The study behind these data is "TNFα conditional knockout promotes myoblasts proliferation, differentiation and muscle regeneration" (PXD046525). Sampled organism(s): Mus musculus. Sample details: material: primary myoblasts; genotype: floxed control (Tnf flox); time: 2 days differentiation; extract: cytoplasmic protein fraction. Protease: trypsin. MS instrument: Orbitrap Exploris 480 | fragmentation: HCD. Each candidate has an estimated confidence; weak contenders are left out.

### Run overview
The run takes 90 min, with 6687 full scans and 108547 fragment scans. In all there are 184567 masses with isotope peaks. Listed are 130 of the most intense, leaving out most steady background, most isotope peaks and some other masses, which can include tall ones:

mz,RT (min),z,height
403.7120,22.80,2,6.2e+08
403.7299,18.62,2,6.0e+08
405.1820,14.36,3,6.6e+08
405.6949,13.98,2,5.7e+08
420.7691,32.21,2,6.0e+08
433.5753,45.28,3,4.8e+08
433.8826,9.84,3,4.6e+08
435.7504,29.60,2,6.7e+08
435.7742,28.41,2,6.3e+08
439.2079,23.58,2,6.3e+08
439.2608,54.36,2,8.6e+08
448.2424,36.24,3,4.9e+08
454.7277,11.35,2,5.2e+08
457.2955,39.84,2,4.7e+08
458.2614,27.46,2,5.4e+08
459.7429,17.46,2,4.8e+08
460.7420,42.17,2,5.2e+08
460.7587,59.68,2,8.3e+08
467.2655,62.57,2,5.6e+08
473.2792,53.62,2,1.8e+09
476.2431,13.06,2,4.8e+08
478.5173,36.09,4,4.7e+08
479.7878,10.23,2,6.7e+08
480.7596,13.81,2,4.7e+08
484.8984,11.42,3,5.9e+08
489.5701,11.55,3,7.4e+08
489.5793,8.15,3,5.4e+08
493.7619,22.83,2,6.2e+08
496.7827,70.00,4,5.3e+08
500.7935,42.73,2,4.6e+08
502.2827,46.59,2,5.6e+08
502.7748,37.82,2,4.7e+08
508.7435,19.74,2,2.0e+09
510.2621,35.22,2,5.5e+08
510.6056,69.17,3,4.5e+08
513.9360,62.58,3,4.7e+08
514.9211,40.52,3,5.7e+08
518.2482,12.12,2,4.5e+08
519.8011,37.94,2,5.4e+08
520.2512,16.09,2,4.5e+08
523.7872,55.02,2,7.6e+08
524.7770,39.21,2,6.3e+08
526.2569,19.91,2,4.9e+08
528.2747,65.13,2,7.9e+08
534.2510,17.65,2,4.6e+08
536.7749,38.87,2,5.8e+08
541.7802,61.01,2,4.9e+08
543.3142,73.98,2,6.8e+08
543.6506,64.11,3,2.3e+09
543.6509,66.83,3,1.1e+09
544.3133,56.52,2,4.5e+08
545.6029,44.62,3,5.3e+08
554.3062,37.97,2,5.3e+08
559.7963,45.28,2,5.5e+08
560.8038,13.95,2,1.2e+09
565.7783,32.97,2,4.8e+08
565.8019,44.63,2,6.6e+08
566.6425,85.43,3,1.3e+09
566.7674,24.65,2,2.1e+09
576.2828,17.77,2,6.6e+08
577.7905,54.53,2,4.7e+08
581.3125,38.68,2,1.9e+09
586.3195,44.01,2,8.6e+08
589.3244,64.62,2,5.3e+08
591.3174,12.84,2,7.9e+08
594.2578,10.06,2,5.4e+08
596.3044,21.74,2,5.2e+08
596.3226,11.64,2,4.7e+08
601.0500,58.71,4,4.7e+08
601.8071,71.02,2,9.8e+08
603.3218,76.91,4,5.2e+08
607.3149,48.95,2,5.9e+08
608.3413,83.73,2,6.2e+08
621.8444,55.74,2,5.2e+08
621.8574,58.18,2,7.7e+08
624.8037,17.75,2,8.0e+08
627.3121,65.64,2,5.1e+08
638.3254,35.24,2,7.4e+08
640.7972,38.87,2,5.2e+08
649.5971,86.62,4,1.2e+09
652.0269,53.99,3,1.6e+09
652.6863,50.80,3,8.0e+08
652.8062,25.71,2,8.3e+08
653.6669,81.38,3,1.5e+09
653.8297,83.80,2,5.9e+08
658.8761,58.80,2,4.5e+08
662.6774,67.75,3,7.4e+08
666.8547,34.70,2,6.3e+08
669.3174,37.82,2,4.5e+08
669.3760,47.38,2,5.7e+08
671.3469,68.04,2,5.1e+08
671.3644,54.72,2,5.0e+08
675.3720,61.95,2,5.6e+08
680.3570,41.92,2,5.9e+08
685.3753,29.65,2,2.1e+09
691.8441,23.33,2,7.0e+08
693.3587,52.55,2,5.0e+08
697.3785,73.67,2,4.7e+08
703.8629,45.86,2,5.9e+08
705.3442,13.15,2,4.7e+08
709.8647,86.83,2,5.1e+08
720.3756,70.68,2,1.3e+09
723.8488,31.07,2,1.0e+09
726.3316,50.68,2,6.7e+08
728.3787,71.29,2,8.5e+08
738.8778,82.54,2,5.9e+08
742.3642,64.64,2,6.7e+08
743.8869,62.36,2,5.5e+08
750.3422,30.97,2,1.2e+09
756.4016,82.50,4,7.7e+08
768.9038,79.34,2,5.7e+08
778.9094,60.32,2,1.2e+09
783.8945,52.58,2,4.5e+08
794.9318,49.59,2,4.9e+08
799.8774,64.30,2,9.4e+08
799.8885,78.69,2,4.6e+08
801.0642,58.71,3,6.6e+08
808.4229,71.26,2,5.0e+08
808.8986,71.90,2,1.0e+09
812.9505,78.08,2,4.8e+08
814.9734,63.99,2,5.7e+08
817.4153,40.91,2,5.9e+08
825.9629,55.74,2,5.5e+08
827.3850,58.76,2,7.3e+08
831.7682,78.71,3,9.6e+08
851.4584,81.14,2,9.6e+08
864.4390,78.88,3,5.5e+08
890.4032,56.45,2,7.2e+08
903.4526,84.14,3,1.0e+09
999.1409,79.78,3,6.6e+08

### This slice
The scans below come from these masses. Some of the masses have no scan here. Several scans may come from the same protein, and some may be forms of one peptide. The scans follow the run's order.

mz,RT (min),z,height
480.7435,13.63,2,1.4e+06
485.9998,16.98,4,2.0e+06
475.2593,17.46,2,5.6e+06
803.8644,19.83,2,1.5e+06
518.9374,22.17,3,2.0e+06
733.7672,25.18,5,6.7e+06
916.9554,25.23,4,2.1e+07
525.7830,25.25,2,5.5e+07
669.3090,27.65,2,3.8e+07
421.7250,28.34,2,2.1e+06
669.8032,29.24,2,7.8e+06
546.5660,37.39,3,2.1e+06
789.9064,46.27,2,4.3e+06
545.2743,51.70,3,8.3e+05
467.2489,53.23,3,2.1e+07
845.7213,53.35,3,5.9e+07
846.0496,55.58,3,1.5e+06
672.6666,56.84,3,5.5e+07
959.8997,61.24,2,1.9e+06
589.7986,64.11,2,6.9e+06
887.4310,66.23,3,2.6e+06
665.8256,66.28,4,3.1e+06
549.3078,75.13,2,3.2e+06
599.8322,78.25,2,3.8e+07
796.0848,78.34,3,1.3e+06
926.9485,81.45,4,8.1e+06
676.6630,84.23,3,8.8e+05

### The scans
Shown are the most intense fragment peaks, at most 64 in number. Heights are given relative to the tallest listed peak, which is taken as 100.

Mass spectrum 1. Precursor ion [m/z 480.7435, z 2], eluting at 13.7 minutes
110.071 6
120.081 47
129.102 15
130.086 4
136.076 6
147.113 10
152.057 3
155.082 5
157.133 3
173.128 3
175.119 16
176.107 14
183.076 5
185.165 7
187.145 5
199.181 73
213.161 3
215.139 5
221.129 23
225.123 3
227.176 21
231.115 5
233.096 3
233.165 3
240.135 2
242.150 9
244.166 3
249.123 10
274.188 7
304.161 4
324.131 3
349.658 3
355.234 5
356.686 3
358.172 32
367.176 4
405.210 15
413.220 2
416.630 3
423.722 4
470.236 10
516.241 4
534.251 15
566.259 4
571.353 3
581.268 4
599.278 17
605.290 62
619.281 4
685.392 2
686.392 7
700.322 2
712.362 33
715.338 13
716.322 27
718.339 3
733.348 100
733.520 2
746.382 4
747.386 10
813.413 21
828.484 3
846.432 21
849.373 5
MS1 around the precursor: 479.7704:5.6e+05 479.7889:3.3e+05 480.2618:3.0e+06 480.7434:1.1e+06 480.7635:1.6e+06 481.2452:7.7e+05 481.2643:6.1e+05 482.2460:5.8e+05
Marked peaks:
- 147.113: y1 +K
- 413.220: y3 +HE
- 470.236: y4 +G
- 599.278: y5 +E
- 712.362: y6 +L
- 356.686: y6^2+
- 813.413: y7 +T
- 249.123: b2 +FT
- 129.102: y1-H2O
- 130.086: y1-NH3
- 581.268: y5-H2O
- 231.115: b2-H2O
- 221.129: a2
- 324.131: int EGH
- 110.071: imm H
- 120.081: imm F
Best candidate: FTLEGHEK (confidence 0.99)
Protein: Coatomer subunit beta' (Copb2, O55029)

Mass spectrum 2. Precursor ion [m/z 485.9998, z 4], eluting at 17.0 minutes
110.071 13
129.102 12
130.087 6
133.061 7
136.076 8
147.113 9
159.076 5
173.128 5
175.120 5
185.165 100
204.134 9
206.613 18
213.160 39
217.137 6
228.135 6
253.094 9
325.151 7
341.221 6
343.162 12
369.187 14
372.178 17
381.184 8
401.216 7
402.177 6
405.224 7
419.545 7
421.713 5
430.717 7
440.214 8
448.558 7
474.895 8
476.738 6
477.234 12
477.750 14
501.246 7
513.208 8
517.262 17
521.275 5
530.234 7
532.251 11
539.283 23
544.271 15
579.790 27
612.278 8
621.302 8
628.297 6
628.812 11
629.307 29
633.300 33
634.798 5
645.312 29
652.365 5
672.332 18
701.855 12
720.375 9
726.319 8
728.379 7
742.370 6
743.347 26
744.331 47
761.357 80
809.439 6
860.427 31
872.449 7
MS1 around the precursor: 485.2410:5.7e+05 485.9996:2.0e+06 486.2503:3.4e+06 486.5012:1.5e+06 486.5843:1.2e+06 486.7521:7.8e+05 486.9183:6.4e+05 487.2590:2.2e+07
Marked peaks:
- 147.113: y1 +K
- 872.449: y7
- 544.271: y9^2+ +SQ
- 579.790: y10^2+ +A
- 645.312: y11^2+ +M
- 701.855: y12^2+ +I
- 343.162: b4
- 440.214: b5 +P
- 539.283: b6 +V
- 652.365: b7 +I
- 129.102: y1-H2O
- 130.087: y1-NH3
- 325.151: b4-H2O
- 521.275: b6-H2O
- 228.135: a3
- 110.071: imm H
Best candidate: PASSPVIMASQTTHKEEK (confidence 0.90)
Protein: Coatomer subunit beta' (Copb2, O55029)

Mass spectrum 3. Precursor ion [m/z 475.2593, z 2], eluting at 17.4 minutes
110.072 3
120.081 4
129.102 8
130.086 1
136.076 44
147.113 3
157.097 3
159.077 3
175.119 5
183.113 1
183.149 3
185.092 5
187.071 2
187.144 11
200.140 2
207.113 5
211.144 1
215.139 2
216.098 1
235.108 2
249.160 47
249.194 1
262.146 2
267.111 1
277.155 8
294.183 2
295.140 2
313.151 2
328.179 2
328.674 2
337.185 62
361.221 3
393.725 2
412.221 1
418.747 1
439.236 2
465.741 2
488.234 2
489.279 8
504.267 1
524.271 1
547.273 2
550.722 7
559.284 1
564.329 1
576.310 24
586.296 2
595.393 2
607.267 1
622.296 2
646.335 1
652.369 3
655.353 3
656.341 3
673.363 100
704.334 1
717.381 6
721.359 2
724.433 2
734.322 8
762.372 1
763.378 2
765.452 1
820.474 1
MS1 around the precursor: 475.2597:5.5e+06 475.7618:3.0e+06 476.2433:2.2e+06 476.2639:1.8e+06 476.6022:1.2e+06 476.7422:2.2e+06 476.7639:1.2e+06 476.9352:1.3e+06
Marked peaks:
- 175.119: y1 +R
- 361.221: y3 +VS
- 489.279: y4 +Q
- 576.310: y5 +S
- 673.363: y6 +P
- 337.185: y6^2+
- 393.725: y7^2+ +L
- 277.155: b2 +YL
- 559.284: y5-NH3
- 655.353: y6-H2O
- 656.341: y6-NH3
- 328.179: y6-H2O^2+
- 328.674: y6-NH3^2+
- 249.160: a2
- 157.097: int PS-CO
- 183.149: int LP-CO
- 185.092: int PS
- 211.144: int LP
- 216.098: int SQ
- 295.140: int PSQ-H2O
- 313.151: int PSQ
- 412.221: int PSQV
- 136.076: imm Y
Best candidate: YLPSQVSR (confidence 0.99)
Protein: Coatomer subunit beta' (Copb2, O55029)

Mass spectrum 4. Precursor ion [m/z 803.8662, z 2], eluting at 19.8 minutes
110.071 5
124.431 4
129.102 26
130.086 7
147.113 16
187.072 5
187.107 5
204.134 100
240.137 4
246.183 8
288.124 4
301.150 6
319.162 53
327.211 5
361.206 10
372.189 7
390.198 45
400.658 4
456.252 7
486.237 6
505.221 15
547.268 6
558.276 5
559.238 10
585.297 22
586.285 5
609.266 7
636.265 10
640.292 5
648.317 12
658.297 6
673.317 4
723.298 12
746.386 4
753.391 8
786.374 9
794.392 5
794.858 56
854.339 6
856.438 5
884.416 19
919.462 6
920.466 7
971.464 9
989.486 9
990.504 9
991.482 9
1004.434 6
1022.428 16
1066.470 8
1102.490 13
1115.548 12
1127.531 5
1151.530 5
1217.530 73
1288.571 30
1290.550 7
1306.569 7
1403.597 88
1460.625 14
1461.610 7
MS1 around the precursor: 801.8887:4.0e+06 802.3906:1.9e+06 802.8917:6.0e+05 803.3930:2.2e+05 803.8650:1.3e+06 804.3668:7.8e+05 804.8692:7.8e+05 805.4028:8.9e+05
Marked peaks:
- 147.113: y1 +K
- 204.134: y2 +G
- 319.162: y3 +N(+0.98)
- 390.198: y4 +A
- 505.221: y5 +D
- 636.265: y6 +M
- 723.298: y7 +S
- 854.339: y8 +M
- 1022.428: y10 +PA
- 327.211: b3 +LGR
- 456.252: b4 +E
- 585.297: b5 +E
- 753.391: b7 +PA
- 884.416: b8 +M
- 971.464: b9 +S
- 486.237: b9^2+
- 1102.490: b10 +M
- 1217.530: b11 +D
- 609.266: b11^2+
- 1288.571: b12 +A
- 1403.597: b13 +N(+0.98)
- 1460.625: b14 +G
- 129.102: y1-H2O
- 130.086: y1-NH3
- 187.107: y2-NH3
- 301.150: y3-H2O
- 372.189: y4-H2O
- 1004.434: y10-H2O
- 856.438: a8
- 794.858: precursor-H2O^2+
- 187.072: int DA
Best candidate: LGREEPAMSMDAN(+0.98)GK (confidence 0.99)
Protein: Coatomer subunit beta' (Copb2, O55029)

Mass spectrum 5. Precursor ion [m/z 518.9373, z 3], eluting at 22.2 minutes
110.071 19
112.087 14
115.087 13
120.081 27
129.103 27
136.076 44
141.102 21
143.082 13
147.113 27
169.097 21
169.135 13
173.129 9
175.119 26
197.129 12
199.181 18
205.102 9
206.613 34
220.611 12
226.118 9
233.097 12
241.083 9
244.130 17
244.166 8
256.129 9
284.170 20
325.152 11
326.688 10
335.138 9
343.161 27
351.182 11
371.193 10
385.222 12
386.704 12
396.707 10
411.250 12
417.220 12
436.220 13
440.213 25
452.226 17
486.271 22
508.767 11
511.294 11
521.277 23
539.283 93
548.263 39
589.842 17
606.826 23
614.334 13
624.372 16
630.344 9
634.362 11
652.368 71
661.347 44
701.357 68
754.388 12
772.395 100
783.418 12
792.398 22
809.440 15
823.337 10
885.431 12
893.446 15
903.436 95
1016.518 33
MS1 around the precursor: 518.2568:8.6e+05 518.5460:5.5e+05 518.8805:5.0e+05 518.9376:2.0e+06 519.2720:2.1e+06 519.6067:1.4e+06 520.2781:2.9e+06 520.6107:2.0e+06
Against scan 2, this peptide measures about 386.18 Da lighter. The peaks in common include scan 2's b4, b5, b6, b7 and y1. Moved by the same mass, divided by the ion's charge: that scan's y7 to 486.271 (y4 here), y9^2+ to 351.182 (y6^2+ here), y10^2+ to 386.704 (y7^2+ here), y11^2+ to 452.226 (y8^2+ here), y12^2+ to 508.767 (y9^2+ here).
Marked peaks:
- 147.113: y1 +K
- 284.170: y2 +H
- 385.222: y3 +T
- 486.271: y4 +T
- 614.334: y5 +Q
- 701.357: y6 +S
- 351.182: y6^2+
- 772.395: y7 +A
- 386.704: y7^2+
- 903.436: y8 +M
- 452.226: y8^2+
- 1016.518: y9 +I
- 508.767: y9^2+
- 606.826: y11^2+ +PV
- 169.097: b2 +PA
- 256.129: b3 +S
- 343.161: b4 +S
- 440.213: b5 +P
- 539.283: b6 +V
- 652.368: b7 +I
- 783.418: b8 +M
- 129.103: y1-H2O
- 754.388: y7-H2O
- 885.431: y8-H2O
- 325.152: b4-H2O
- 521.277: b6-H2O
- 634.362: b7-H2O
- 141.102: a2
- 624.372: a7
- 169.135: int PV-CO
- 197.129: int PV
- 371.193: int SSPV
- 110.071: imm H
Best candidate: PASSPVIMASQTTHK (confidence 0.99)
Protein: Coatomer subunit beta' (Copb2, O55029)

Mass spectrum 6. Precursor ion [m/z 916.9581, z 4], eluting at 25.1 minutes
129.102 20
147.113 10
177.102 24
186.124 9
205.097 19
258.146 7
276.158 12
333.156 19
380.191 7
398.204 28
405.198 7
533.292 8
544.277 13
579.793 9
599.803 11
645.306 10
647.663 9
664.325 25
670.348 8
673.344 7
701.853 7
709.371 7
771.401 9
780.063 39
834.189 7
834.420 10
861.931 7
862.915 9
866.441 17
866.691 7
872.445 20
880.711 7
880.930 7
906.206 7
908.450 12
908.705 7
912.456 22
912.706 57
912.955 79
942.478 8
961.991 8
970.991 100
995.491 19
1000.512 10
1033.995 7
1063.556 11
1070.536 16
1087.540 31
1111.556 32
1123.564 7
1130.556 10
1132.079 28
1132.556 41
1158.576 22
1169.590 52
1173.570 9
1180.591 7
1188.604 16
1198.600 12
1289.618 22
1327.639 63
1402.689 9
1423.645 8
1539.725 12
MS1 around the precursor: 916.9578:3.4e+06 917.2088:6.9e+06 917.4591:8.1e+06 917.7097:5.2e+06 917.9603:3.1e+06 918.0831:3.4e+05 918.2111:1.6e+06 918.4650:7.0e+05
Against scan 2, this peptide measures about 1723.83 Da heavier. Recurring here: scan 2's y1, y7, y9^2+, y10^2+, y11^2+ and y12^2+.
Marked peaks:
- 147.113: y1 +K
- 276.158: y2 +E
- 405.198: y3 +E
- 533.292: y4 +K
- 670.348: y5 +H
- 771.401: y6 +T
- 872.445: y7 +T
- 1000.512: y8 +Q
- 1087.540: y9 +S
- 544.277: y9^2+
- 1158.576: y10 +A
- 579.793: y10^2+
- 1289.618: y11 +M
- 645.306: y11^2+
- 1402.689: y12 +I
- 701.853: y12^2+
- 970.991: y18^2+
- 647.663: y18^3+
- 1063.556: y20^2+ +GK
- 709.371: y20^3+
- 1169.590: y22^2+ +PD
- 780.063: y22^3+
- 908.450: y25^3+ +QQE
- 1111.556: y31^3+
- 205.097: b2 +GF
- 333.156: b3 +Q
- 673.344: b6 +PSR
- 942.478: b9 +PTA
- 1070.536: b10 +Q
- 1198.600: b11 +Q
- 599.803: b11^2+
- 1327.639: b12 +E
- 664.325: b12^2+
- 1539.725: b14 +PD
- 862.915: b16^2+ +GK
- 1033.995: b20^2+
- 1188.604: b23^2+ +PVI
- 1130.556: b32^3+
- 1173.570: b33^3+ +E
- 129.102: y1-H2O
- 258.146: y2-H2O
- 834.420: y15-H2O^2+
- 961.991: y18-H2O^2+
- 1180.591: b11-H2O
- 177.102: a2
- 912.456: precursor-H2O^4+
- 912.706: precursor-NH3^4+
- 186.124: int GK
- 398.204: int PTAQ
- 912.955: precursor-NH3^4+ M+1
Best candidate: GFQPSRPTAQQEPDGKPASSPVIMASQTTHKEEK (confidence 0.99)
Protein: Coatomer subunit beta' (Copb2, O55029)

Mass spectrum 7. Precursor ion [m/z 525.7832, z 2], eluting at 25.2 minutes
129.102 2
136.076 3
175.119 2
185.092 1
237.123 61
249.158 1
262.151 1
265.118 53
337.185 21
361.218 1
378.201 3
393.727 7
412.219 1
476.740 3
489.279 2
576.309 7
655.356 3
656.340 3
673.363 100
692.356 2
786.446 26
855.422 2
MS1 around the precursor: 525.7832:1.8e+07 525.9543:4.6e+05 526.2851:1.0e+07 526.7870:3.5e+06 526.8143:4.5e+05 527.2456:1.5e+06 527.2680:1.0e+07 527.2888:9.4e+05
Against scan 3, this peptide measures about 101.05 Da heavier. Shared peaks include scan 3's y1, y3, y4, y5, y6, y6^2+ and y7^2+. Moved by the same mass: that scan's b2 to 378.201 (b3 here).
Marked peaks:
- 175.119: y1 +R
- 262.151: y2 +S
- 361.218: y3 +V
- 489.279: y4 +Q
- 576.309: y5 +S
- 673.363: y6 +P
- 337.185: y6^2+
- 786.446: y7 +L
- 393.727: y7^2+
- 265.118: b2 +TY
- 378.201: b3 +L
- 655.356: y6-H2O
- 656.340: y6-NH3
- 237.123: a2
- 185.092: int PS
- 412.219: int PSQV
- 136.076: imm Y
Best candidate: TYLPSQVSR (confidence 0.99)
Protein: Coatomer subunit beta' (Copb2, O55029)

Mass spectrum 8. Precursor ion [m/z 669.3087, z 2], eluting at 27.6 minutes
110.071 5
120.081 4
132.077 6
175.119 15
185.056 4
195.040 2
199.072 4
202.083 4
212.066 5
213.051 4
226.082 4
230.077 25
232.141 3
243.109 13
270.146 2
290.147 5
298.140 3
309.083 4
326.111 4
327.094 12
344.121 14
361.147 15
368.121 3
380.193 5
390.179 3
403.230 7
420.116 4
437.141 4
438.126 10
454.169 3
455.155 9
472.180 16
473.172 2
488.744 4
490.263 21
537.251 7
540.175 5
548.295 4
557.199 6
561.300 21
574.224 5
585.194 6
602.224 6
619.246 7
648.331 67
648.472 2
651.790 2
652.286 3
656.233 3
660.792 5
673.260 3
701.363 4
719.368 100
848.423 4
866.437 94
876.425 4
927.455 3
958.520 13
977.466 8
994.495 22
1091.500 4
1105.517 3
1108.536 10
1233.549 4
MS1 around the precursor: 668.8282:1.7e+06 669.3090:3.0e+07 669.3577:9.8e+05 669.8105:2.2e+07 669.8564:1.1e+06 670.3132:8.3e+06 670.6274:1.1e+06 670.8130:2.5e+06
Marked peaks:
- 175.119: y1 +R
- 290.147: y2 +D
- 403.230: y3 +L
- 490.263: y4 +S
- 561.300: y5 +A
- 648.331: y6 +S
- 719.368: y7 +A
- 866.437: y8 +F
- 994.495: y9 +Q
- 1108.536: y10 +N
- 230.077: b2 +DN
- 344.121: b3 +N
- 472.180: b4 +Q
- 619.246: b5 +F
- 701.363: y7-H2O
- 848.423: y8-H2O
- 977.466: y9-NH3
- 488.744: y9-H2O^2+
- 212.066: b2-H2O
- 213.051: b2-NH3
- 326.111: b3-H2O
- 327.094: b3-NH3
- 454.169: b4-H2O
- 455.155: b4-NH3
- 602.224: b5-NH3
- 673.260: b6-NH3
- 202.083: a2
- 660.792: precursor-NH3^2+
- 243.109: int NQ
- 390.179: int NQF
- 120.081: imm F
Best candidate: DNNQFASASLDR (confidence 0.99)
Protein: Coatomer subunit beta' (Copb2, O55029)

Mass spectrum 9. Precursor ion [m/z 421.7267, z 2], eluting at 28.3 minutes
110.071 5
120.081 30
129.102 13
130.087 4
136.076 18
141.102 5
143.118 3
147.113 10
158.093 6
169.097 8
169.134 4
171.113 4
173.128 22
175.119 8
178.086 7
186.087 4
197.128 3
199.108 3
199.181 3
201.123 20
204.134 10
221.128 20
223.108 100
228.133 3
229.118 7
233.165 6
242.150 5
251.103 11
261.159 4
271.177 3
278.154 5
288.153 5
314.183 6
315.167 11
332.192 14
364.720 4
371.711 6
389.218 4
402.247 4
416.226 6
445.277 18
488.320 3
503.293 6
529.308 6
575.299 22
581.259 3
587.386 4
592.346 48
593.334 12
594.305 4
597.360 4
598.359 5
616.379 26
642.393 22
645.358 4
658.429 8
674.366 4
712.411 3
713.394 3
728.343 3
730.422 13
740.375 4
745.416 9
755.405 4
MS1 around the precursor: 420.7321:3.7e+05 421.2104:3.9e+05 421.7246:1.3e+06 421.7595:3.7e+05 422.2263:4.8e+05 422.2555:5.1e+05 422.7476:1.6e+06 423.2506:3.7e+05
Marked peaks:
- 147.113: y1 +K
- 204.134: y2 +G
- 332.192: y3 +Q
- 445.277: y4 +L
- 592.346: y5 +F
- 755.405: y6 +Y
- 251.103: b2 +SY
- 129.102: y1-H2O
- 130.087: y1-NH3
- 314.183: y3-H2O
- 315.167: y3-NH3
- 223.108: a2
- 158.093: int QG-CO
- 186.087: int QG
- 233.165: int FL-CO
- 242.150: int LQ
- 261.159: int FL
- 389.218: int FLQ
- 120.081: imm F
- 136.076: imm Y
Best candidate: SYFLQGK (confidence 0.99)
Protein: Coatomer subunit beta' (Copb2, O55029)

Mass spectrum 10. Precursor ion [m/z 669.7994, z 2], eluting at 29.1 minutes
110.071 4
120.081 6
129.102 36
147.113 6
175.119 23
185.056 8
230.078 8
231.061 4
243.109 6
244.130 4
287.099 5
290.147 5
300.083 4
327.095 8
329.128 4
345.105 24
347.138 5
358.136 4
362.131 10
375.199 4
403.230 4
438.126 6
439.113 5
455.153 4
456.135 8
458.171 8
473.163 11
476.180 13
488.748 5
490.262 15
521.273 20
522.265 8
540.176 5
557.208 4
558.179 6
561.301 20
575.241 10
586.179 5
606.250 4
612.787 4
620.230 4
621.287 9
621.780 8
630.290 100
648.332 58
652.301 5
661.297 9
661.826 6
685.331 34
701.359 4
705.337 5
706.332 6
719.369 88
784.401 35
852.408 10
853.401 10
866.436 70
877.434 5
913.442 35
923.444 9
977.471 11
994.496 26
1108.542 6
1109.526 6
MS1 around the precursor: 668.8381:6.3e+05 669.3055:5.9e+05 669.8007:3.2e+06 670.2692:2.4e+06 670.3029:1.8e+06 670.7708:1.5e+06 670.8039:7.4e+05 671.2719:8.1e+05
Against scan 8, this peptide measures about 0.98 Da heavier. The peaks in common include scan 8's y3, y4, y5, y6, y7, y8, y9 and y10. Shifted by that mass: that scan's b2 to 231.061, b3 to 345.105, b4 to 473.163, b5 to 620.230.
Marked peaks:
- 175.119: y1 +R
- 290.147: y2 +D
- 403.230: y3 +L
- 490.262: y4 +S
- 561.301: y5 +A
- 648.332: y6 +S
- 719.369: y7 +A
- 866.436: y8 +F
- 994.496: y9 +Q
- 1108.542: y10 +N
- 231.061: b2 +DN(+0.98)
- 345.105: b3 +N
- 473.163: b4 +Q
- 620.230: b5 +F
- 701.359: y7-H2O
- 977.471: y9-NH3
- 488.748: y9-H2O^2+
- 327.095: b3-H2O
- 455.153: b4-H2O
- 456.135: b4-NH3
- 230.078: int N(+0.98)N
- 243.109: int NQ
- 358.136: int N(+0.98)NQ
- 120.081: imm F
Best candidate: DN(+0.98)NQFASASLDR (confidence 0.70) or DNN(+0.98)QFASASLDR (confidence 0.30)
Same sequence; the site is what is uncertain.
Protein: Coatomer subunit beta' (Copb2, O55029)

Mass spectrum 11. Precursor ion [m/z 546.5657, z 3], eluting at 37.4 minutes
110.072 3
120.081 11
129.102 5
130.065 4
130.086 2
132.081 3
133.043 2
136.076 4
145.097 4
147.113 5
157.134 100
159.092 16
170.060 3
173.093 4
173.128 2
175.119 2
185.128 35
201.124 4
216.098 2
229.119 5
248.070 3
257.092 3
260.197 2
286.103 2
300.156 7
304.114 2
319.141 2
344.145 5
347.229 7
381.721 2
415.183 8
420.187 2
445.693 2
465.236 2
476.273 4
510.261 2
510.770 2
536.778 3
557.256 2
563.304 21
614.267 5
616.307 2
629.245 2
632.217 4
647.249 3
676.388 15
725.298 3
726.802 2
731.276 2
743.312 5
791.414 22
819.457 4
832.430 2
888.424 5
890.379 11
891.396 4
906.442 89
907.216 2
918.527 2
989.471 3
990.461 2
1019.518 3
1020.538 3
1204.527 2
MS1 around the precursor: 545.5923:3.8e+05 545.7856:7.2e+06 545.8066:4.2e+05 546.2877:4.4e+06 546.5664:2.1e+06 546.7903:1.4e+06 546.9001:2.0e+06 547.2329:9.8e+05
Marked peaks:
- 319.141: y2 +HY
- 420.187: y3 +T
- 614.267: y5 +GH
- 743.312: y6 +E
- 890.379: y7 +F
- 445.693: y7^2+
- 1204.527: y10 +SQV
- 725.298: y6-H2O
- 632.217: b5-NH3
- 731.276: b6-NH3
- 110.072: imm H
- 120.081: imm F
- 133.043: imm C(cam)
- 136.076: imm Y
- 159.092: imm W
Best candidate: WSC(+57.02)SQVFEGHTHY (confidence 0.90)
Protein: Coatomer subunit beta' (Copb2, O55029)

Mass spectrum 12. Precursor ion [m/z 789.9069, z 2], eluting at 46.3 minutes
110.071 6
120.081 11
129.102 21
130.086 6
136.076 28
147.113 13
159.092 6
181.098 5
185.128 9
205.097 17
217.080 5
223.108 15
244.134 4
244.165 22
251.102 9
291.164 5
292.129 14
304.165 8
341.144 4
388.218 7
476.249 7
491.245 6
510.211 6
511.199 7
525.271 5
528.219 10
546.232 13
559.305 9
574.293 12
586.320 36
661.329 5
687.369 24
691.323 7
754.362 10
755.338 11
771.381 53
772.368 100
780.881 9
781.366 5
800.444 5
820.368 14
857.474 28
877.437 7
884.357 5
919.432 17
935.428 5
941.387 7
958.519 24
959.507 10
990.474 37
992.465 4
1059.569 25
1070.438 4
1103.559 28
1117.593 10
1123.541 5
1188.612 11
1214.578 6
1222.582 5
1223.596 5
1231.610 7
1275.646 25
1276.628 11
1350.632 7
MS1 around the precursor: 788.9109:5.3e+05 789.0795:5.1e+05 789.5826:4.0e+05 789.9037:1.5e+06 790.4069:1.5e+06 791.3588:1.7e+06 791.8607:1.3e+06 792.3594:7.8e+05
Marked peaks:
- 147.113: y1 +K
- 491.245: y4 +SEQ
- 691.323: y6 +AE
- 820.368: y7 +E
- 919.432: y8 +V
- 990.474: y9 +A
- 1103.559: y10 +L
- 1231.610: y11 +Q
- 185.128: b2 +IA
- 476.249: b4 +YQ
- 959.507: b9
- 129.102: y1-H2O
- 130.086: y1-NH3
- 1214.578: y11-NH3
- 136.076: imm Y
Best candidate: IAYQLAVEAESEQK (confidence 0.99)
Protein: Coatomer subunit beta' (Copb2, O55029)

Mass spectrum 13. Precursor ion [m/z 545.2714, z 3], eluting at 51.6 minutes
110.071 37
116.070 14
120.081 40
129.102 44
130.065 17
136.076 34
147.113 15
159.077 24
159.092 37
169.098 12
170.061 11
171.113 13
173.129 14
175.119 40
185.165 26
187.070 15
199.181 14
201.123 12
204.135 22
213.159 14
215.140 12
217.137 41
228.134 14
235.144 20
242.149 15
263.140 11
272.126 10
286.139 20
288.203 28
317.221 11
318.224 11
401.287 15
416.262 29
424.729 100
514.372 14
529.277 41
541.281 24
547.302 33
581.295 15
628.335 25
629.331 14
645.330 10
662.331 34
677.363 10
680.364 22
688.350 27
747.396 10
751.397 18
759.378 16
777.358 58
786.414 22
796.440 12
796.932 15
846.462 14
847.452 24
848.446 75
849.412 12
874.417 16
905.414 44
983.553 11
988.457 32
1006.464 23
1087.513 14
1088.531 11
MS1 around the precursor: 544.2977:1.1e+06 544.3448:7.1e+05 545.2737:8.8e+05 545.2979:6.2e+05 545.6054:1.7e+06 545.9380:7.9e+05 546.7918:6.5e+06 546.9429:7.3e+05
Marked peaks:
- 175.119: y1 +R
- 288.203: y2 +I
- 416.262: y3 +Q
- 547.302: y4 +M
- 662.331: y5 +D
- 777.358: y6 +D
- 905.414: y8 +GA
- 1006.464: y9 +T
- 529.277: b4
- 786.414: b7 +VTG
- 1087.513: b10 +ADD
- 988.457: y9-H2O
- 159.092: imm W
Best candidate: KN(+0.98)WVVTGADDMQIR (confidence 0.95)
Protein: Coatomer subunit beta' (Copb2, O55029)

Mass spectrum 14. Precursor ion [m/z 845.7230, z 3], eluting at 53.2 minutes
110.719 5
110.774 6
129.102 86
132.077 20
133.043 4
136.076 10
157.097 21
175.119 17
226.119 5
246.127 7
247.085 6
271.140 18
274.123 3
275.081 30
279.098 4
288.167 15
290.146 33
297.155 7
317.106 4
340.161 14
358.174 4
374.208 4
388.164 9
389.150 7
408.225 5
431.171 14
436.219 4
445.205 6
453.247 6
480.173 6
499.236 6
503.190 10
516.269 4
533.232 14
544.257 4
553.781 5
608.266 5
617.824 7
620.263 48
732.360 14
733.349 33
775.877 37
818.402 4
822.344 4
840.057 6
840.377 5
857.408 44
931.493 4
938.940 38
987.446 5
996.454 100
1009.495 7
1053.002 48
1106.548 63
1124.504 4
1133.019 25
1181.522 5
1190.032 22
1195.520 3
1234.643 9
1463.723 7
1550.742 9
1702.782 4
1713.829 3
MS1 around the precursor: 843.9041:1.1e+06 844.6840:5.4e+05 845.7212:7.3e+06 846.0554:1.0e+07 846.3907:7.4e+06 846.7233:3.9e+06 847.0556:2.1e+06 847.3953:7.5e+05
Marked peaks:
- 175.119: y1 +R
- 290.146: y2 +D
- 533.232: y5 +GAD
- 620.263: y6 +S
- 733.349: y7 +I
- 1009.495: y9 +YL
- 1106.548: y10 +P
- 553.781: y10^2+
- 1234.643: y11 +K
- 617.824: y11^2+
- 1463.723: y14 +GGD
- 732.360: y14^2+
- 1550.742: y15 +S
- 775.877: y15^2+
- 857.408: y16^2+ +Y
- 938.940: y17^2+ +Y
- 996.454: y18^2+ +D
- 1053.002: y19^2+ +I
- 1133.019: y20^2+ +C(+57.02)
- 1190.032: y21^2+ +N
- 157.097: b2 +GV
- 271.140: b3 +N
- 431.171: b4 +C(+57.02)
- 544.257: b5 +I
- 822.344: b7 +DY
- 358.174: y7-H2O^2+
- 987.446: y18-H2O^2+
- 1124.504: y20-NH3^2+
- 1181.522: y21-NH3^2+
- 129.102: a2
- 246.127: int C(+57.02)I-CO
- 247.085: int NC(+57.02)-CO
- 274.123: int C(+57.02)I
- 275.081: int NC(+57.02)
- 279.098: int DY
- 374.208: int PYL
- 388.164: int NC(+57.02)I
- 389.150: int C(+57.02)ID
- 503.190: int NC(+57.02)ID
- 133.043: imm C(cam)
- 136.076: imm Y
Best candidate: GVNC(+57.02)IDYYSGGDKPYLISGADDR (confidence 0.99)
Protein: Coatomer subunit beta' (Copb2, O55029)

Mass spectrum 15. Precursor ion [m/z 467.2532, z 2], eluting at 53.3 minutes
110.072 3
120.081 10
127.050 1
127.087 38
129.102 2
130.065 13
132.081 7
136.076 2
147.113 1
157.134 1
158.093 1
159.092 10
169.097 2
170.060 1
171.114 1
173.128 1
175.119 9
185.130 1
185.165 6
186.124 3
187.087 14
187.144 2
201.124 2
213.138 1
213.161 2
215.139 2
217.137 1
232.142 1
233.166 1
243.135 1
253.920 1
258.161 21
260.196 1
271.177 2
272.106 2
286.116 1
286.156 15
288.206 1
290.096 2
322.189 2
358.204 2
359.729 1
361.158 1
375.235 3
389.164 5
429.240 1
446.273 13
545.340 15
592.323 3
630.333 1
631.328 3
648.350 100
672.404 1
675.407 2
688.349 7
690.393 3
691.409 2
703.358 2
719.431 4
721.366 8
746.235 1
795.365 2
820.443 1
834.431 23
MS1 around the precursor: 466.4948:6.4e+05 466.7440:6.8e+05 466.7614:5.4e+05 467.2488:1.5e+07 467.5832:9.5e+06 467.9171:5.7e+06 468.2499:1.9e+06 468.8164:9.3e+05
Marked peaks:
- 175.119: y1 +R
- 288.206: y2 +L
- 375.235: y3 +S
- 446.273: y4 +A
- 545.340: y5 +V
- 648.350: y6 +C
- 834.431: y7 +W
- 286.156: b2 +VW
- 389.164: b3 +C
- 158.093: y1-NH3
- 271.177: y2-NH3
- 631.328: y6-NH3
- 258.161: a2
- 171.114: int VA
- 173.128: int SL-CO
- 201.124: int SL
- 290.096: int WC
- 159.092: imm W
Best candidate: VWCVASLR (confidence 0.99)
Protein: Coatomer subunit beta' (Copb2, O55029)

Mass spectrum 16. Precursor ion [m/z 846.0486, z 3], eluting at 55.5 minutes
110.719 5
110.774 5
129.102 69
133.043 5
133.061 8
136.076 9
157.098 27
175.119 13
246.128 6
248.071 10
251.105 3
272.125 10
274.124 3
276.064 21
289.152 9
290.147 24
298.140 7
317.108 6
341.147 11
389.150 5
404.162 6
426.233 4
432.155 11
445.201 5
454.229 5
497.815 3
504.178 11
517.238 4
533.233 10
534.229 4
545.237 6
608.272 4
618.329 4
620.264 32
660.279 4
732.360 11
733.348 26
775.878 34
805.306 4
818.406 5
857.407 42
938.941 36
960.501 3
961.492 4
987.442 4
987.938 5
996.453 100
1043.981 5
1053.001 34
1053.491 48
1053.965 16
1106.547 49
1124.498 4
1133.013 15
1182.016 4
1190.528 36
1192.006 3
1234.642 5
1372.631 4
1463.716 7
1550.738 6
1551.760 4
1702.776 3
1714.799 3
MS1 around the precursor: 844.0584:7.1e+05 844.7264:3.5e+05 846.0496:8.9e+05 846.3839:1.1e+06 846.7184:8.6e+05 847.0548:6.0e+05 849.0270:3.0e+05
Compared with scan 14, this peptide measures about 0.98 Da heavier. Shared peaks include that scan's y14^2+, y15, y15^2+, y16^2+, y17^2+, y18^2+, y19^2+ and y20^2+. Shifted by that mass, divided by the ion's charge: that scan's b3 to 272.125, b4 to 432.155, b5 to 545.237, y21^2+ to 1190.528.
Marked peaks:
- 175.119: y1 +R
- 290.147: y2 +D
- 533.233: y5 +GAD
- 620.264: y6 +S
- 733.348: y7 +I
- 1106.547: y10 +PYL
- 1234.642: y11 +K
- 1463.716: y14 +GGD
- 732.360: y14^2+
- 1550.738: y15 +S
- 775.878: y15^2+
- 857.407: y16^2+ +Y
- 938.941: y17^2+ +Y
- 996.453: y18^2+ +D
- 1053.001: y19^2+ +I
- 1133.013: y20^2+ +C(+57.02)
- 1190.528: y21^2+ +N(+0.98)
- 157.098: b2 +GV
- 272.125: b3 +N(+0.98)
- 432.155: b4 +C(+57.02)
- 545.237: b5 +I
- 987.442: y18-H2O^2+
- 987.938: y18-NH3^2+
- 1043.981: y19-H2O^2+
- 1124.498: y20-NH3^2+
- 1182.016: y21-NH3^2+
- 129.102: a2
- 404.162: a4
- 246.128: int C(+57.02)I-CO
- 248.071: int N(+0.98)C(+57.02)-CO
- 251.105: int YS
- 274.124: int C(+57.02)I
- 276.064: int N(+0.98)C(+57.02)
- 317.108: int SGGD
- 389.150: int N(+0.98)C(+57.02)I
- 504.178: int N(+0.98)C(+57.02)ID
- 133.043: imm C(cam)
- 136.076: imm Y
Best candidate: GVN(+0.98)C(+57.02)IDYYSGGDKPYLISGADDR (confidence 0.99)
Protein: Coatomer subunit beta' (Copb2, O55029)

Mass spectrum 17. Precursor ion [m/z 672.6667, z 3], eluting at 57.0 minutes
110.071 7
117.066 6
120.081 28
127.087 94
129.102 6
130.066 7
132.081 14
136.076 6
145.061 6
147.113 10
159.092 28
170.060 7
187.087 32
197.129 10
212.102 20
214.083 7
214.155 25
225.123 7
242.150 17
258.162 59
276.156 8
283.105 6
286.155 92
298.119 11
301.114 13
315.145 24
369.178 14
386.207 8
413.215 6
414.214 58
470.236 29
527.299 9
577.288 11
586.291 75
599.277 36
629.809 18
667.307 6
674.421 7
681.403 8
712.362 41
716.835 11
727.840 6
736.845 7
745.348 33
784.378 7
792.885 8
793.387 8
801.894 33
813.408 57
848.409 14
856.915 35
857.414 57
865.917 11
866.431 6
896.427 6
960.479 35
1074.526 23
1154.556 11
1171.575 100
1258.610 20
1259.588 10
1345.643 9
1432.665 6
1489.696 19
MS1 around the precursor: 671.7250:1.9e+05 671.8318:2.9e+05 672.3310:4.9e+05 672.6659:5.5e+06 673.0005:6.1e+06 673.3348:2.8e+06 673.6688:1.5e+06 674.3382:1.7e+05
Compared with scan 1, the neutral mass is about 1055.51 Da heavier. The peaks in common include scan 1's y1, y3, y4, y5, y6 and y7.
Marked peaks:
- 147.113: y1 +K
- 276.156: y2 +E
- 413.215: y3 +H
- 470.236: y4 +G
- 599.277: y5 +E
- 712.362: y6 +L
- 813.408: y7 +T
- 960.479: y8 +F
- 1074.526: y9 +N
- 1171.575: y10 +P
- 586.291: y10^2+
- 1258.610: y11 +S
- 629.809: y11^2+
- 1345.643: y12 +S
- 1432.665: y13 +S
- 716.835: y13^2+
- 1489.696: y14 +G
- 745.348: y14^2+
- 801.894: y15^2+ +L
- 865.917: y16^2+ +Q
- 286.155: b2 +VW
- 414.214: b3 +Q
- 527.299: b4 +L
- 129.102: y1-H2O
- 130.066: y2-NH3^2+
- 1154.556: y10-NH3
- 577.288: y10-H2O^2+
- 736.845: y14-NH3^2+
- 792.885: y15-H2O^2+
- 793.387: y15-NH3^2+
- 856.915: y16-H2O^2+
- 857.414: y16-NH3^2+
- 258.162: a2
- 117.066: int GS-CO
- 145.061: int GS
- 212.102: int PN
- 214.155: int QL-CO
- 242.150: int QL
- 315.145: int WQ
- 110.071: imm H
- 120.081: imm F
- 159.092: imm W
Best candidate: VWQLGSSSPNFTLEGHEK (confidence 0.99)
Protein: Coatomer subunit beta' (Copb2, O55029)

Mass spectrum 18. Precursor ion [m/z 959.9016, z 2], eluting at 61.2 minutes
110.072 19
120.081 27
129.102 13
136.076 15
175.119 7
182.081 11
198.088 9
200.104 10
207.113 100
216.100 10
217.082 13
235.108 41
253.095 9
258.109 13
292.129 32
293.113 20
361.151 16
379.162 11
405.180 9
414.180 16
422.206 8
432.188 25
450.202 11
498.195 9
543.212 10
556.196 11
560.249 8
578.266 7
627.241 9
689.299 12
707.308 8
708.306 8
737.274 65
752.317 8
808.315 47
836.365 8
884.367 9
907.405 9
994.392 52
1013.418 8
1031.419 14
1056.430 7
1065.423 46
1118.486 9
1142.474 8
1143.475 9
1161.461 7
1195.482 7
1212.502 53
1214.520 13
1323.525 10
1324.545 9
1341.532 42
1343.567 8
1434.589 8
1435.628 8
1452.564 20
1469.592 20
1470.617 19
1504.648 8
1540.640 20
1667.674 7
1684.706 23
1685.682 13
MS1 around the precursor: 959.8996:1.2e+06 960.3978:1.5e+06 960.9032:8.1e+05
Marked peaks:
- 182.081: y1 +Y
- 737.274: y6
- 808.315: y7 +A
- 994.392: y8 +W
- 1065.423: y9 +A
- 1212.502: y10 +F
- 1341.532: y11 +E
- 1469.592: y12 +Q
- 1540.640: y13 +A
- 1684.706: y15 +GS
- 235.108: b2 +SF
- 292.129: b3 +G
- 379.162: b4 +S
- 450.202: b5 +A
- 578.266: b6 +Q
- 707.308: b7 +E
- 1434.589: b13
- 293.113: y2-H2O
- 1323.525: y11-H2O
- 1452.564: y12-NH3
- 1667.674: y15-NH3
- 361.151: b4-H2O
- 432.188: b5-H2O
- 560.249: b6-H2O
- 689.299: b7-H2O
- 836.365: b8-H2O
- 907.405: b9-H2O
- 752.317: b14-H2O^2+
- 207.113: a2
- 422.206: a5
- 198.088: int GSA-H2O
- 200.104: int AQ
- 216.100: int GSA
- 217.082: int SE
- 253.095: int HD
- 258.109: int QE
- 405.180: int QEF
- 110.072: imm H
- 120.081: imm F
- 136.076: imm Y
Best candidate: SFGSAQEFAWAHDSSEY (confidence 0.99)
Protein: Coatomer subunit beta' (Copb2, O55029)

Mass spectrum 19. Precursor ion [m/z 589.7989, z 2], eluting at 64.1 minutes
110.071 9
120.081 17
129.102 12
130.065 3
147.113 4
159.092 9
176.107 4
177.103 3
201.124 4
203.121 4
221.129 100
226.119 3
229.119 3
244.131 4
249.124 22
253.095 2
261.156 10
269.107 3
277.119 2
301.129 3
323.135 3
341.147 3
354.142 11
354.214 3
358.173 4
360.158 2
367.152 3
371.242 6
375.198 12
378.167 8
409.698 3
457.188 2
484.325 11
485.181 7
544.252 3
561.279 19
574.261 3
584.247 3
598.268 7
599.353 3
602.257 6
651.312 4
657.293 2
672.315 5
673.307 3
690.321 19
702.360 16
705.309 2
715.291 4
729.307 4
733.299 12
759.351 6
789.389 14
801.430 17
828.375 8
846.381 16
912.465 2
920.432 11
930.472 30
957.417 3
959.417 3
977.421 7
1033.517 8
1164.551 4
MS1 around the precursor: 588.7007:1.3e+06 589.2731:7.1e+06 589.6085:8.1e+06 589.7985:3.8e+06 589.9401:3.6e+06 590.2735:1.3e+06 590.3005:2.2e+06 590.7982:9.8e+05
Marked peaks:
- 371.242: y3 +PVR
- 484.325: y4 +L
- 599.353: y5 +D
- 702.360: y6 +C
- 801.430: y7 +V
- 930.472: y8 +E
- 249.124: b2 +TF
- 378.167: b3 +E
- 354.214: y3-NH3
- 912.465: y8-H2O
- 360.158: b3-H2O
- 221.129: a2
- 201.124: int EV-CO
- 229.119: int EV
- 277.119: int FE
- 120.081: imm F
Best candidate: TFEVCDLPVR (confidence 0.99)
Protein: Coatomer subunit beta' (Copb2, O55029)

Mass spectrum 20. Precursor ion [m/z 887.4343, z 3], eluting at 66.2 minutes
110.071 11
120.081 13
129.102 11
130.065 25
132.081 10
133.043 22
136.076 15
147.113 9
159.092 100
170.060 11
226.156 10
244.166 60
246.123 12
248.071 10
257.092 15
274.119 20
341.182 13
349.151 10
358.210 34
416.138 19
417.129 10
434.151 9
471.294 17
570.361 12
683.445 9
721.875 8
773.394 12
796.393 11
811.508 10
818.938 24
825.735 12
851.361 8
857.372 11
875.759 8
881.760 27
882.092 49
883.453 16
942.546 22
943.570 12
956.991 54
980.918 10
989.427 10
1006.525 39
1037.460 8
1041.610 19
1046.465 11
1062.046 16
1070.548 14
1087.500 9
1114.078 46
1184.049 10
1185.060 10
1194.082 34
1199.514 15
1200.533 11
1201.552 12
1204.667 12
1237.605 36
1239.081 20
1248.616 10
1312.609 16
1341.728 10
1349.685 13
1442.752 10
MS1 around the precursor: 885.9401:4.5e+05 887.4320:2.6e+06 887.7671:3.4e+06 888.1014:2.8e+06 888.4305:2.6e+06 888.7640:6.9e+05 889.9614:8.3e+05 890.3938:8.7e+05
Marked peaks:
- 147.113: y1 +K
- 244.166: y2 +P
- 358.210: y3 +N
- 471.294: y4 +I
- 570.361: y5 +V
- 683.445: y6 +I
- 811.508: y7 +Q
- 942.546: y8 +M
- 1041.610: y9 +V
- 1204.667: y10 +Y
- 1341.728: y11 +H
- 818.938: y14^2+ +GHT
- 883.453: y15^2+ +E
- 956.991: y16^2+ +F
- 1006.525: y17^2+ +V
- 1070.548: y18^2+ +Q
- 1114.078: y19^2+ +S
- 1194.082: y20^2+ +C(+57.02)
- 796.393: y20^3+
- 1237.605: y21^2+ +S
- 274.119: b2 +WS
- 434.151: b3 +C(+57.02)
- 989.427: b16^2+
- 129.102: y1-H2O
- 226.156: y2-H2O
- 341.182: y3-NH3
- 1062.046: y18-NH3^2+
- 416.138: b3-H2O
- 851.361: b14-NH3^2+
- 980.918: b16-NH3^2+
- 1037.460: b17-NH3^2+
- 1200.533: b20-NH3^2+
- 246.123: a2
- 881.760: precursor-NH3^3+
- 248.071: int SC(+57.02)
- 110.071: imm H
- 120.081: imm F
- 133.043: imm C(cam)
- 136.076: imm Y
- 159.092: imm W
- 882.092: precursor-NH3^3+ M+1
Best candidate: WSC(+57.02)SQVFEGHTHYVMQIVINPK (confidence 0.99)
Protein: Coatomer subunit beta' (Copb2, O55029)

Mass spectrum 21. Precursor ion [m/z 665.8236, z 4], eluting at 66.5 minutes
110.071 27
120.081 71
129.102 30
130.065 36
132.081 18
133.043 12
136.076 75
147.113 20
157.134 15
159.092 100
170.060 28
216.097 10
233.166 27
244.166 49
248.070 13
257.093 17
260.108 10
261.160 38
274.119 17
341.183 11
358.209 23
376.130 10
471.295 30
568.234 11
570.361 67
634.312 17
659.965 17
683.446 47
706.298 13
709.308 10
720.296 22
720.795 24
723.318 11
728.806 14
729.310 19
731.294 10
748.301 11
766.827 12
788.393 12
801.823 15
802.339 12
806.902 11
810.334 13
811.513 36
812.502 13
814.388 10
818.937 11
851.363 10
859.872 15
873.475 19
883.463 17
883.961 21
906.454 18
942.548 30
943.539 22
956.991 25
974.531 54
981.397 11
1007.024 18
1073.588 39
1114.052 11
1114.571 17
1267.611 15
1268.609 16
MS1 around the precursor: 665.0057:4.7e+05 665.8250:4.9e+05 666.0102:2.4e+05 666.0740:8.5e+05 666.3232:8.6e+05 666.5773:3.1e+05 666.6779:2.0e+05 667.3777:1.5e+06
Same neutral mass as scan 20, in a different charge state and at about the same time. Shared peaks include scan 20's y3, y4, y5, y6, y8, y14^2+, y15^2+ and y16^2+.
Marked peaks:
- 147.113: y1 +K
- 244.166: y2 +P
- 358.209: y3 +N
- 471.295: y4 +I
- 570.361: y5 +V
- 683.446: y6 +I
- 942.548: y8 +MQ
- 818.937: y14^2+
- 883.463: y15^2+ +E
- 956.991: y16^2+ +F
- 274.119: b2 +WS
- 748.301: b6
- 728.806: b12^2+
- 810.334: b13^2+ +Y
- 859.872: b14^2+ +V
- 129.102: y1-H2O
- 341.183: y3-NH3
- 720.296: b12-NH3^2+
- 801.823: b13-NH3^2+
- 851.363: b14-NH3^2+
- 216.097: int SQ
- 248.070: int SC(+57.02)
- 260.108: int MQ
- 376.130: int C(+57.02)SQ
- 110.071: imm H
- 120.081: imm F
- 133.043: imm C(cam)
- 136.076: imm Y
- 159.092: imm W
- 720.795: b12-NH3^2+ M+1
- 729.310: b12^2+ M+1
- 883.961: y15^2+ M+1
Best candidate: WSC(+57.02)SQVFEGHTHYVMQIVINPK (confidence 0.99)
Protein: Coatomer subunit beta' (Copb2, O55029)

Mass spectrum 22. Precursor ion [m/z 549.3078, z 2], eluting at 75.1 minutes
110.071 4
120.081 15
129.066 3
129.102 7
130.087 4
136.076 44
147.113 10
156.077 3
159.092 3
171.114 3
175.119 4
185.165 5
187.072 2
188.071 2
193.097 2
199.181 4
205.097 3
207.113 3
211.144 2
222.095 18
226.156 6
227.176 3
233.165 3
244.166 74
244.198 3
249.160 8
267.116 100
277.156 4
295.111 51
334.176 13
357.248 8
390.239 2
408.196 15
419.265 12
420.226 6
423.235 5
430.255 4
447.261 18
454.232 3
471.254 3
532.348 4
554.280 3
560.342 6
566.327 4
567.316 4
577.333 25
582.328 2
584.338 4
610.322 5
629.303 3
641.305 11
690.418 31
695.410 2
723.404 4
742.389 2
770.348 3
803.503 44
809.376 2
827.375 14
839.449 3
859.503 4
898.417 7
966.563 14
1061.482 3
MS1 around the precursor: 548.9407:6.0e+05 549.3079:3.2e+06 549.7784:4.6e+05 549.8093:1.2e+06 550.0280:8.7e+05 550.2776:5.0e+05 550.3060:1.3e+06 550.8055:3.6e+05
Marked peaks:
- 147.113: y1 +K
- 244.166: y2 +P
- 357.248: y3 +I
- 577.333: y5 +GY
- 690.418: y6 +L
- 803.503: y7 +L
- 966.563: y8 +Y
- 295.111: b2 +MY
- 408.196: b3 +L
- 129.102: y1-H2O
- 130.087: y1-NH3
- 226.156: y2-H2O
- 267.116: a2
- 171.114: int LG
- 199.181: int LL-CO
- 211.144: int IP
- 227.176: int LL
- 249.160: int YL-CO
- 277.156: int YL
- 334.176: int LGY
- 390.239: int YLL
- 447.261: int YLLG
- 136.076: imm Y
Best candidate: MYLLGYIPK (confidence 0.99)
Protein: Coatomer subunit beta' (Copb2, O55029)

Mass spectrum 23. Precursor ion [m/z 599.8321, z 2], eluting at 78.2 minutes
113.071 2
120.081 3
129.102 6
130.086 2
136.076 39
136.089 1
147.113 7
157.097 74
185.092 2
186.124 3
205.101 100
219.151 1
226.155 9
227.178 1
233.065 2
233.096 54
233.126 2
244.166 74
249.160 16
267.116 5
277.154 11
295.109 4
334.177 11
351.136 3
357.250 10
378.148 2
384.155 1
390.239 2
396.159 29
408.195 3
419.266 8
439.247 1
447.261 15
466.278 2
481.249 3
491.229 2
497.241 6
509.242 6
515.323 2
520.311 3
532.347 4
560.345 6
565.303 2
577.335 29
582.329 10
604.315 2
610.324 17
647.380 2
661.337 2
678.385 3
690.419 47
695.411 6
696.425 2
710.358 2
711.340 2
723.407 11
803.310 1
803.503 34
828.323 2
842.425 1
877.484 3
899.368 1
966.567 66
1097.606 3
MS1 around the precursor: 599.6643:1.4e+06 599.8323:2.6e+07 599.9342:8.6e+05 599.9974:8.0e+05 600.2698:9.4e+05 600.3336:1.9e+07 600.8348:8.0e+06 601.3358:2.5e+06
Against scan 22, this peptide measures about 101.05 Da heavier. Recurring here: that scan's y1, y2, y3, y5, y6, y7 and y8. Moved by the same mass: that scan's b2 to 396.159 (b3 here), b3 to 509.242 (b4 here).
Marked peaks:
- 147.113: y1 +K
- 244.166: y2 +P
- 357.250: y3 +I
- 520.311: y4 +Y
- 577.335: y5 +G
- 690.419: y6 +L
- 803.503: y7 +L
- 966.567: y8 +Y
- 1097.606: y9 +M
- 233.096: b2 +TM
- 396.159: b3 +Y
- 509.242: b4 +L
- 129.102: y1-H2O
- 130.086: y1-NH3
- 226.155: y2-H2O
- 378.148: b3-H2O
- 491.229: b4-H2O
- 604.315: b5-H2O
- 661.337: b6-H2O
- 205.101: a2
- 481.249: a4
- 249.160: int YL-CO
- 267.116: int MY-CO
- 277.154: int YL
- 295.109: int MY
- 334.177: int LGY
- 390.239: int YLL
- 408.195: int MYL
- 447.261: int YLLG
- 136.076: imm Y
Best candidate: TMYLLGYIPK (confidence 0.99)
Protein: Coatomer subunit beta' (Copb2, O55029)

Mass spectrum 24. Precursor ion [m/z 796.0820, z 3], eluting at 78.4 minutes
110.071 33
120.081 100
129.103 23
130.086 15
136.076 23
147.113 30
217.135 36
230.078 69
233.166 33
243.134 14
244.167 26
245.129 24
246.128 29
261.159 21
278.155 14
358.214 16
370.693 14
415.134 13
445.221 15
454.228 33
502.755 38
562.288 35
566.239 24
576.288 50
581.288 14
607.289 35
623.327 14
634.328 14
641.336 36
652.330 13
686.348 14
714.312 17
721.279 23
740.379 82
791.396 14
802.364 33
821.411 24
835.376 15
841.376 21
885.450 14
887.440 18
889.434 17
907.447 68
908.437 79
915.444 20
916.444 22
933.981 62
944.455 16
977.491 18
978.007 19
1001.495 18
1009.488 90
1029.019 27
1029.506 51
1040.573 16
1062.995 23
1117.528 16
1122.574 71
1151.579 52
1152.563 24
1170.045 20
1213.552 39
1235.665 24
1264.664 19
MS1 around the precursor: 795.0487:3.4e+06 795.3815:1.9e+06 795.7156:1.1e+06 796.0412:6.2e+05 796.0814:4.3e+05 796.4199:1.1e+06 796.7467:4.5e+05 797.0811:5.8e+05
Marked peaks:
- 147.113: y1 +K
- 821.411: y7
- 908.437: y8 +S
- 1009.488: y9 +T
- 1122.574: y10 +L
- 1235.665: y11 +I
- 581.288: b5
- 907.447: b8 +PTQ
- 454.228: b8^2+
- 502.755: b9^2+ +P
- 1151.579: b10 +F
- 576.288: b10^2+
- 1264.664: b11 +I
- 129.103: y1-H2O
- 130.086: y1-NH3
- 889.434: b8-H2O
- 445.221: b8-H2O^2+
- 246.128: a2
- 217.135: int PF-CO
- 233.166: int FI-CO
- 245.129: int PF
- 261.159: int FI
- 358.214: int PFI
- 110.071: imm H
- 120.081: imm F
Best candidate: C(+57.02)IAVHPTQPFILTSSDDMLIK (confidence 0.90)
Protein: Coatomer subunit beta' (Copb2, O55029)

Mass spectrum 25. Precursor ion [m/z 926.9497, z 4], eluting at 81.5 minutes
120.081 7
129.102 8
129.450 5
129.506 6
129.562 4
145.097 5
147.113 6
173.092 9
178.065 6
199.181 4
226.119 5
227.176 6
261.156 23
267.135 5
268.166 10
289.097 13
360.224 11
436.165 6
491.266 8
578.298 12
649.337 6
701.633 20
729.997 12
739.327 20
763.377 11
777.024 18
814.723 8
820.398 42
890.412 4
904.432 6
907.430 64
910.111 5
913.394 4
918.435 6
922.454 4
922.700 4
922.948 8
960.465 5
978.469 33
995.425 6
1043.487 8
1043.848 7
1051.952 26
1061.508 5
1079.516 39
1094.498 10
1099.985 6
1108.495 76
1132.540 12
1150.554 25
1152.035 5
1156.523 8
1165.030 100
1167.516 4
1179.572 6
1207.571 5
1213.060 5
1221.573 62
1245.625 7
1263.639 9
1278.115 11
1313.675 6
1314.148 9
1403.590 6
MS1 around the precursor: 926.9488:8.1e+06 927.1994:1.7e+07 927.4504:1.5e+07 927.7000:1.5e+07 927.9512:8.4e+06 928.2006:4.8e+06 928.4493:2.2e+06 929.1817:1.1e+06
Marked peaks:
- 147.113: y1 +K
- 261.156: y2 +N
- 360.224: y3 +V
- 491.266: y4 +M
- 578.298: y5 +S
- 649.337: y6 +A
- 763.377: y7 +N
- 820.398: y8 +G
- 907.430: y9 +S
- 978.469: y10 +A
- 1079.516: y11 +T
- 1150.554: y12 +A
- 1263.639: y13 +L
- 289.097: b2 +C(+57.02)Q
- 436.165: b3 +F
- 913.394: b15^2+
- 1051.952: b18^2+ +YGG
- 701.633: b18^3+
- 1108.495: b19^2+ +L
- 739.327: b19^3+
- 1165.030: b20^2+ +L
- 777.024: b20^3+
- 1221.573: b21^2+ +L
- 814.723: b21^3+
- 1278.115: b22^2+ +L
- 129.102: y1-H2O
- 890.412: y9-NH3
- 960.465: y10-H2O
- 1061.508: y11-H2O
- 1132.540: y12-H2O
- 1245.625: y13-H2O
- 1099.985: b19-NH3^2+
- 1156.523: b20-NH3^2+
- 1213.060: b21-NH3^2+
- 922.700: precursor-NH3^4+
- 145.097: int AT-CO
- 173.092: int AT
- 199.181: int LL-CO
- 227.176: int LL
- 120.081: imm F
- 922.948: precursor-NH3^4+ M+1
Best candidate: C(+57.02)QFSLAQEC(+57.02)LHHAQDYGGLLLLATASGNASMVNK (confidence 0.99)
Protein: Coatomer subunit beta' (Copb2, O55029)

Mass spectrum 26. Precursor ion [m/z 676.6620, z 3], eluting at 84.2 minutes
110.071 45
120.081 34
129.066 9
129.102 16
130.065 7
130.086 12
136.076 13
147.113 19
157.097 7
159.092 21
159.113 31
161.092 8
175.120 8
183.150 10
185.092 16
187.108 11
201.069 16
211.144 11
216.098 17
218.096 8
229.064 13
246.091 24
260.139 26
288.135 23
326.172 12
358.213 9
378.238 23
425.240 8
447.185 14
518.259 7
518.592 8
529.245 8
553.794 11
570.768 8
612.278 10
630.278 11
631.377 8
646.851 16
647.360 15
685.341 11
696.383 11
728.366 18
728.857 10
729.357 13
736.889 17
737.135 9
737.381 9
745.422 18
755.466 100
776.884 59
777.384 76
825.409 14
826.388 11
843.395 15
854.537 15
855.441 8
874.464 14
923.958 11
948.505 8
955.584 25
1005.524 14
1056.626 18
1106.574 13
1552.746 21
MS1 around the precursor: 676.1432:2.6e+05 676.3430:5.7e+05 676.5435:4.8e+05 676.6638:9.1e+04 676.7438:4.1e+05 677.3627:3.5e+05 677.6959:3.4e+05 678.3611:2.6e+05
Marked peaks:
- 175.120: y1 +R
- 631.377: y5
- 745.422: y6 +N
- 874.464: y7 +E
- 187.108: b2 +SV
- 159.113: a2
- 120.081: imm F
- 136.076: imm Y
- 159.092: imm W
Best candidate: SVN(+0.98)GLAFYDWENTELIR (confidence 0.75)
Protein: Coatomer subunit beta' (Copb2, O55029), if the peptide is right

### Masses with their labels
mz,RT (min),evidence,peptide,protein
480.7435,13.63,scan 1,FTLEGHEK,Copb2
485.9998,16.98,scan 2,PASSPVIMASQTTHKEEK,Copb2
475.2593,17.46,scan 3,YLPSQVSR,Copb2
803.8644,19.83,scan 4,LGREEPAMSMDAN(+0.98)GK,Copb2
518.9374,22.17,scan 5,PASSPVIMASQTTHK,Copb2
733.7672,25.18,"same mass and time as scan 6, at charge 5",GFQPSRPTAQQEPDGKPASSPVIMASQTTHKEEK,Copb2
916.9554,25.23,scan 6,GFQPSRPTAQQEPDGKPASSPVIMASQTTHKEEK,Copb2
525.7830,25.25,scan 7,TYLPSQVSR,Copb2
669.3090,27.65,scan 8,DNNQFASASLDR,Copb2
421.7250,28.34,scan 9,SYFLQGK,Copb2
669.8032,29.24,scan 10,DN(+0.98)NQFASASLDR (site uncertain),Copb2
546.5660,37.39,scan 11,WSC(+57.02)SQVFEGHTHY,Copb2
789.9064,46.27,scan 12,IAYQLAVEAESEQK,Copb2
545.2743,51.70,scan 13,KN(+0.98)WVVTGADDMQIR,Copb2
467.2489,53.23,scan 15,VWCVASLR,Copb2
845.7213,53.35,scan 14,GVNC(+57.02)IDYYSGGDKPYLISGADDR,Copb2
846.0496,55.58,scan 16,GVN(+0.98)C(+57.02)IDYYSGGDKPYLISGADDR,Copb2
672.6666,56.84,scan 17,VWQLGSSSPNFTLEGHEK,Copb2
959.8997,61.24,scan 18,SFGSAQEFAWAHDSSEY,Copb2
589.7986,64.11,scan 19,TFEVCDLPVR,Copb2
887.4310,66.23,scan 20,WSC(+57.02)SQVFEGHTHYVMQIVINPK,Copb2
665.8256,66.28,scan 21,WSC(+57.02)SQVFEGHTHYVMQIVINPK,Copb2
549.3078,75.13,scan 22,MYLLGYIPK,Copb2
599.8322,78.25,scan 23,TMYLLGYIPK,Copb2
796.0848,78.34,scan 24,C(+57.02)IAVHPTQPFILTSSDDMLIK,Copb2
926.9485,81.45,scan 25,C(+57.02)QFSLAQEC(+57.02)LHHAQDYGGLLLLATASGNASMVNK,Copb2
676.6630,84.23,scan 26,SVN(+0.98)GLAFYDWENTELIR (uncertain),"Copb2, if the peptide is right"

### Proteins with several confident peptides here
- Scans 1, 2, 3, 4, 5, 6, 7, 8, 9, 10, 11, 12, 13, 14, 15, 16, 17, 18, 19, 20, 21, 22, 23, 24 and 25: 22 peptides of Coatomer subunit beta' (Copb2, O55029). These scans cover residues 52-61, 69-82, 104-124, 132-165, 169-209, 274-281, 299-313, 387-403, 560-569, 656-669, 681-714, 731-737, 760-768 and 841-874 of its 905 residues. Scan 26 may belong here too.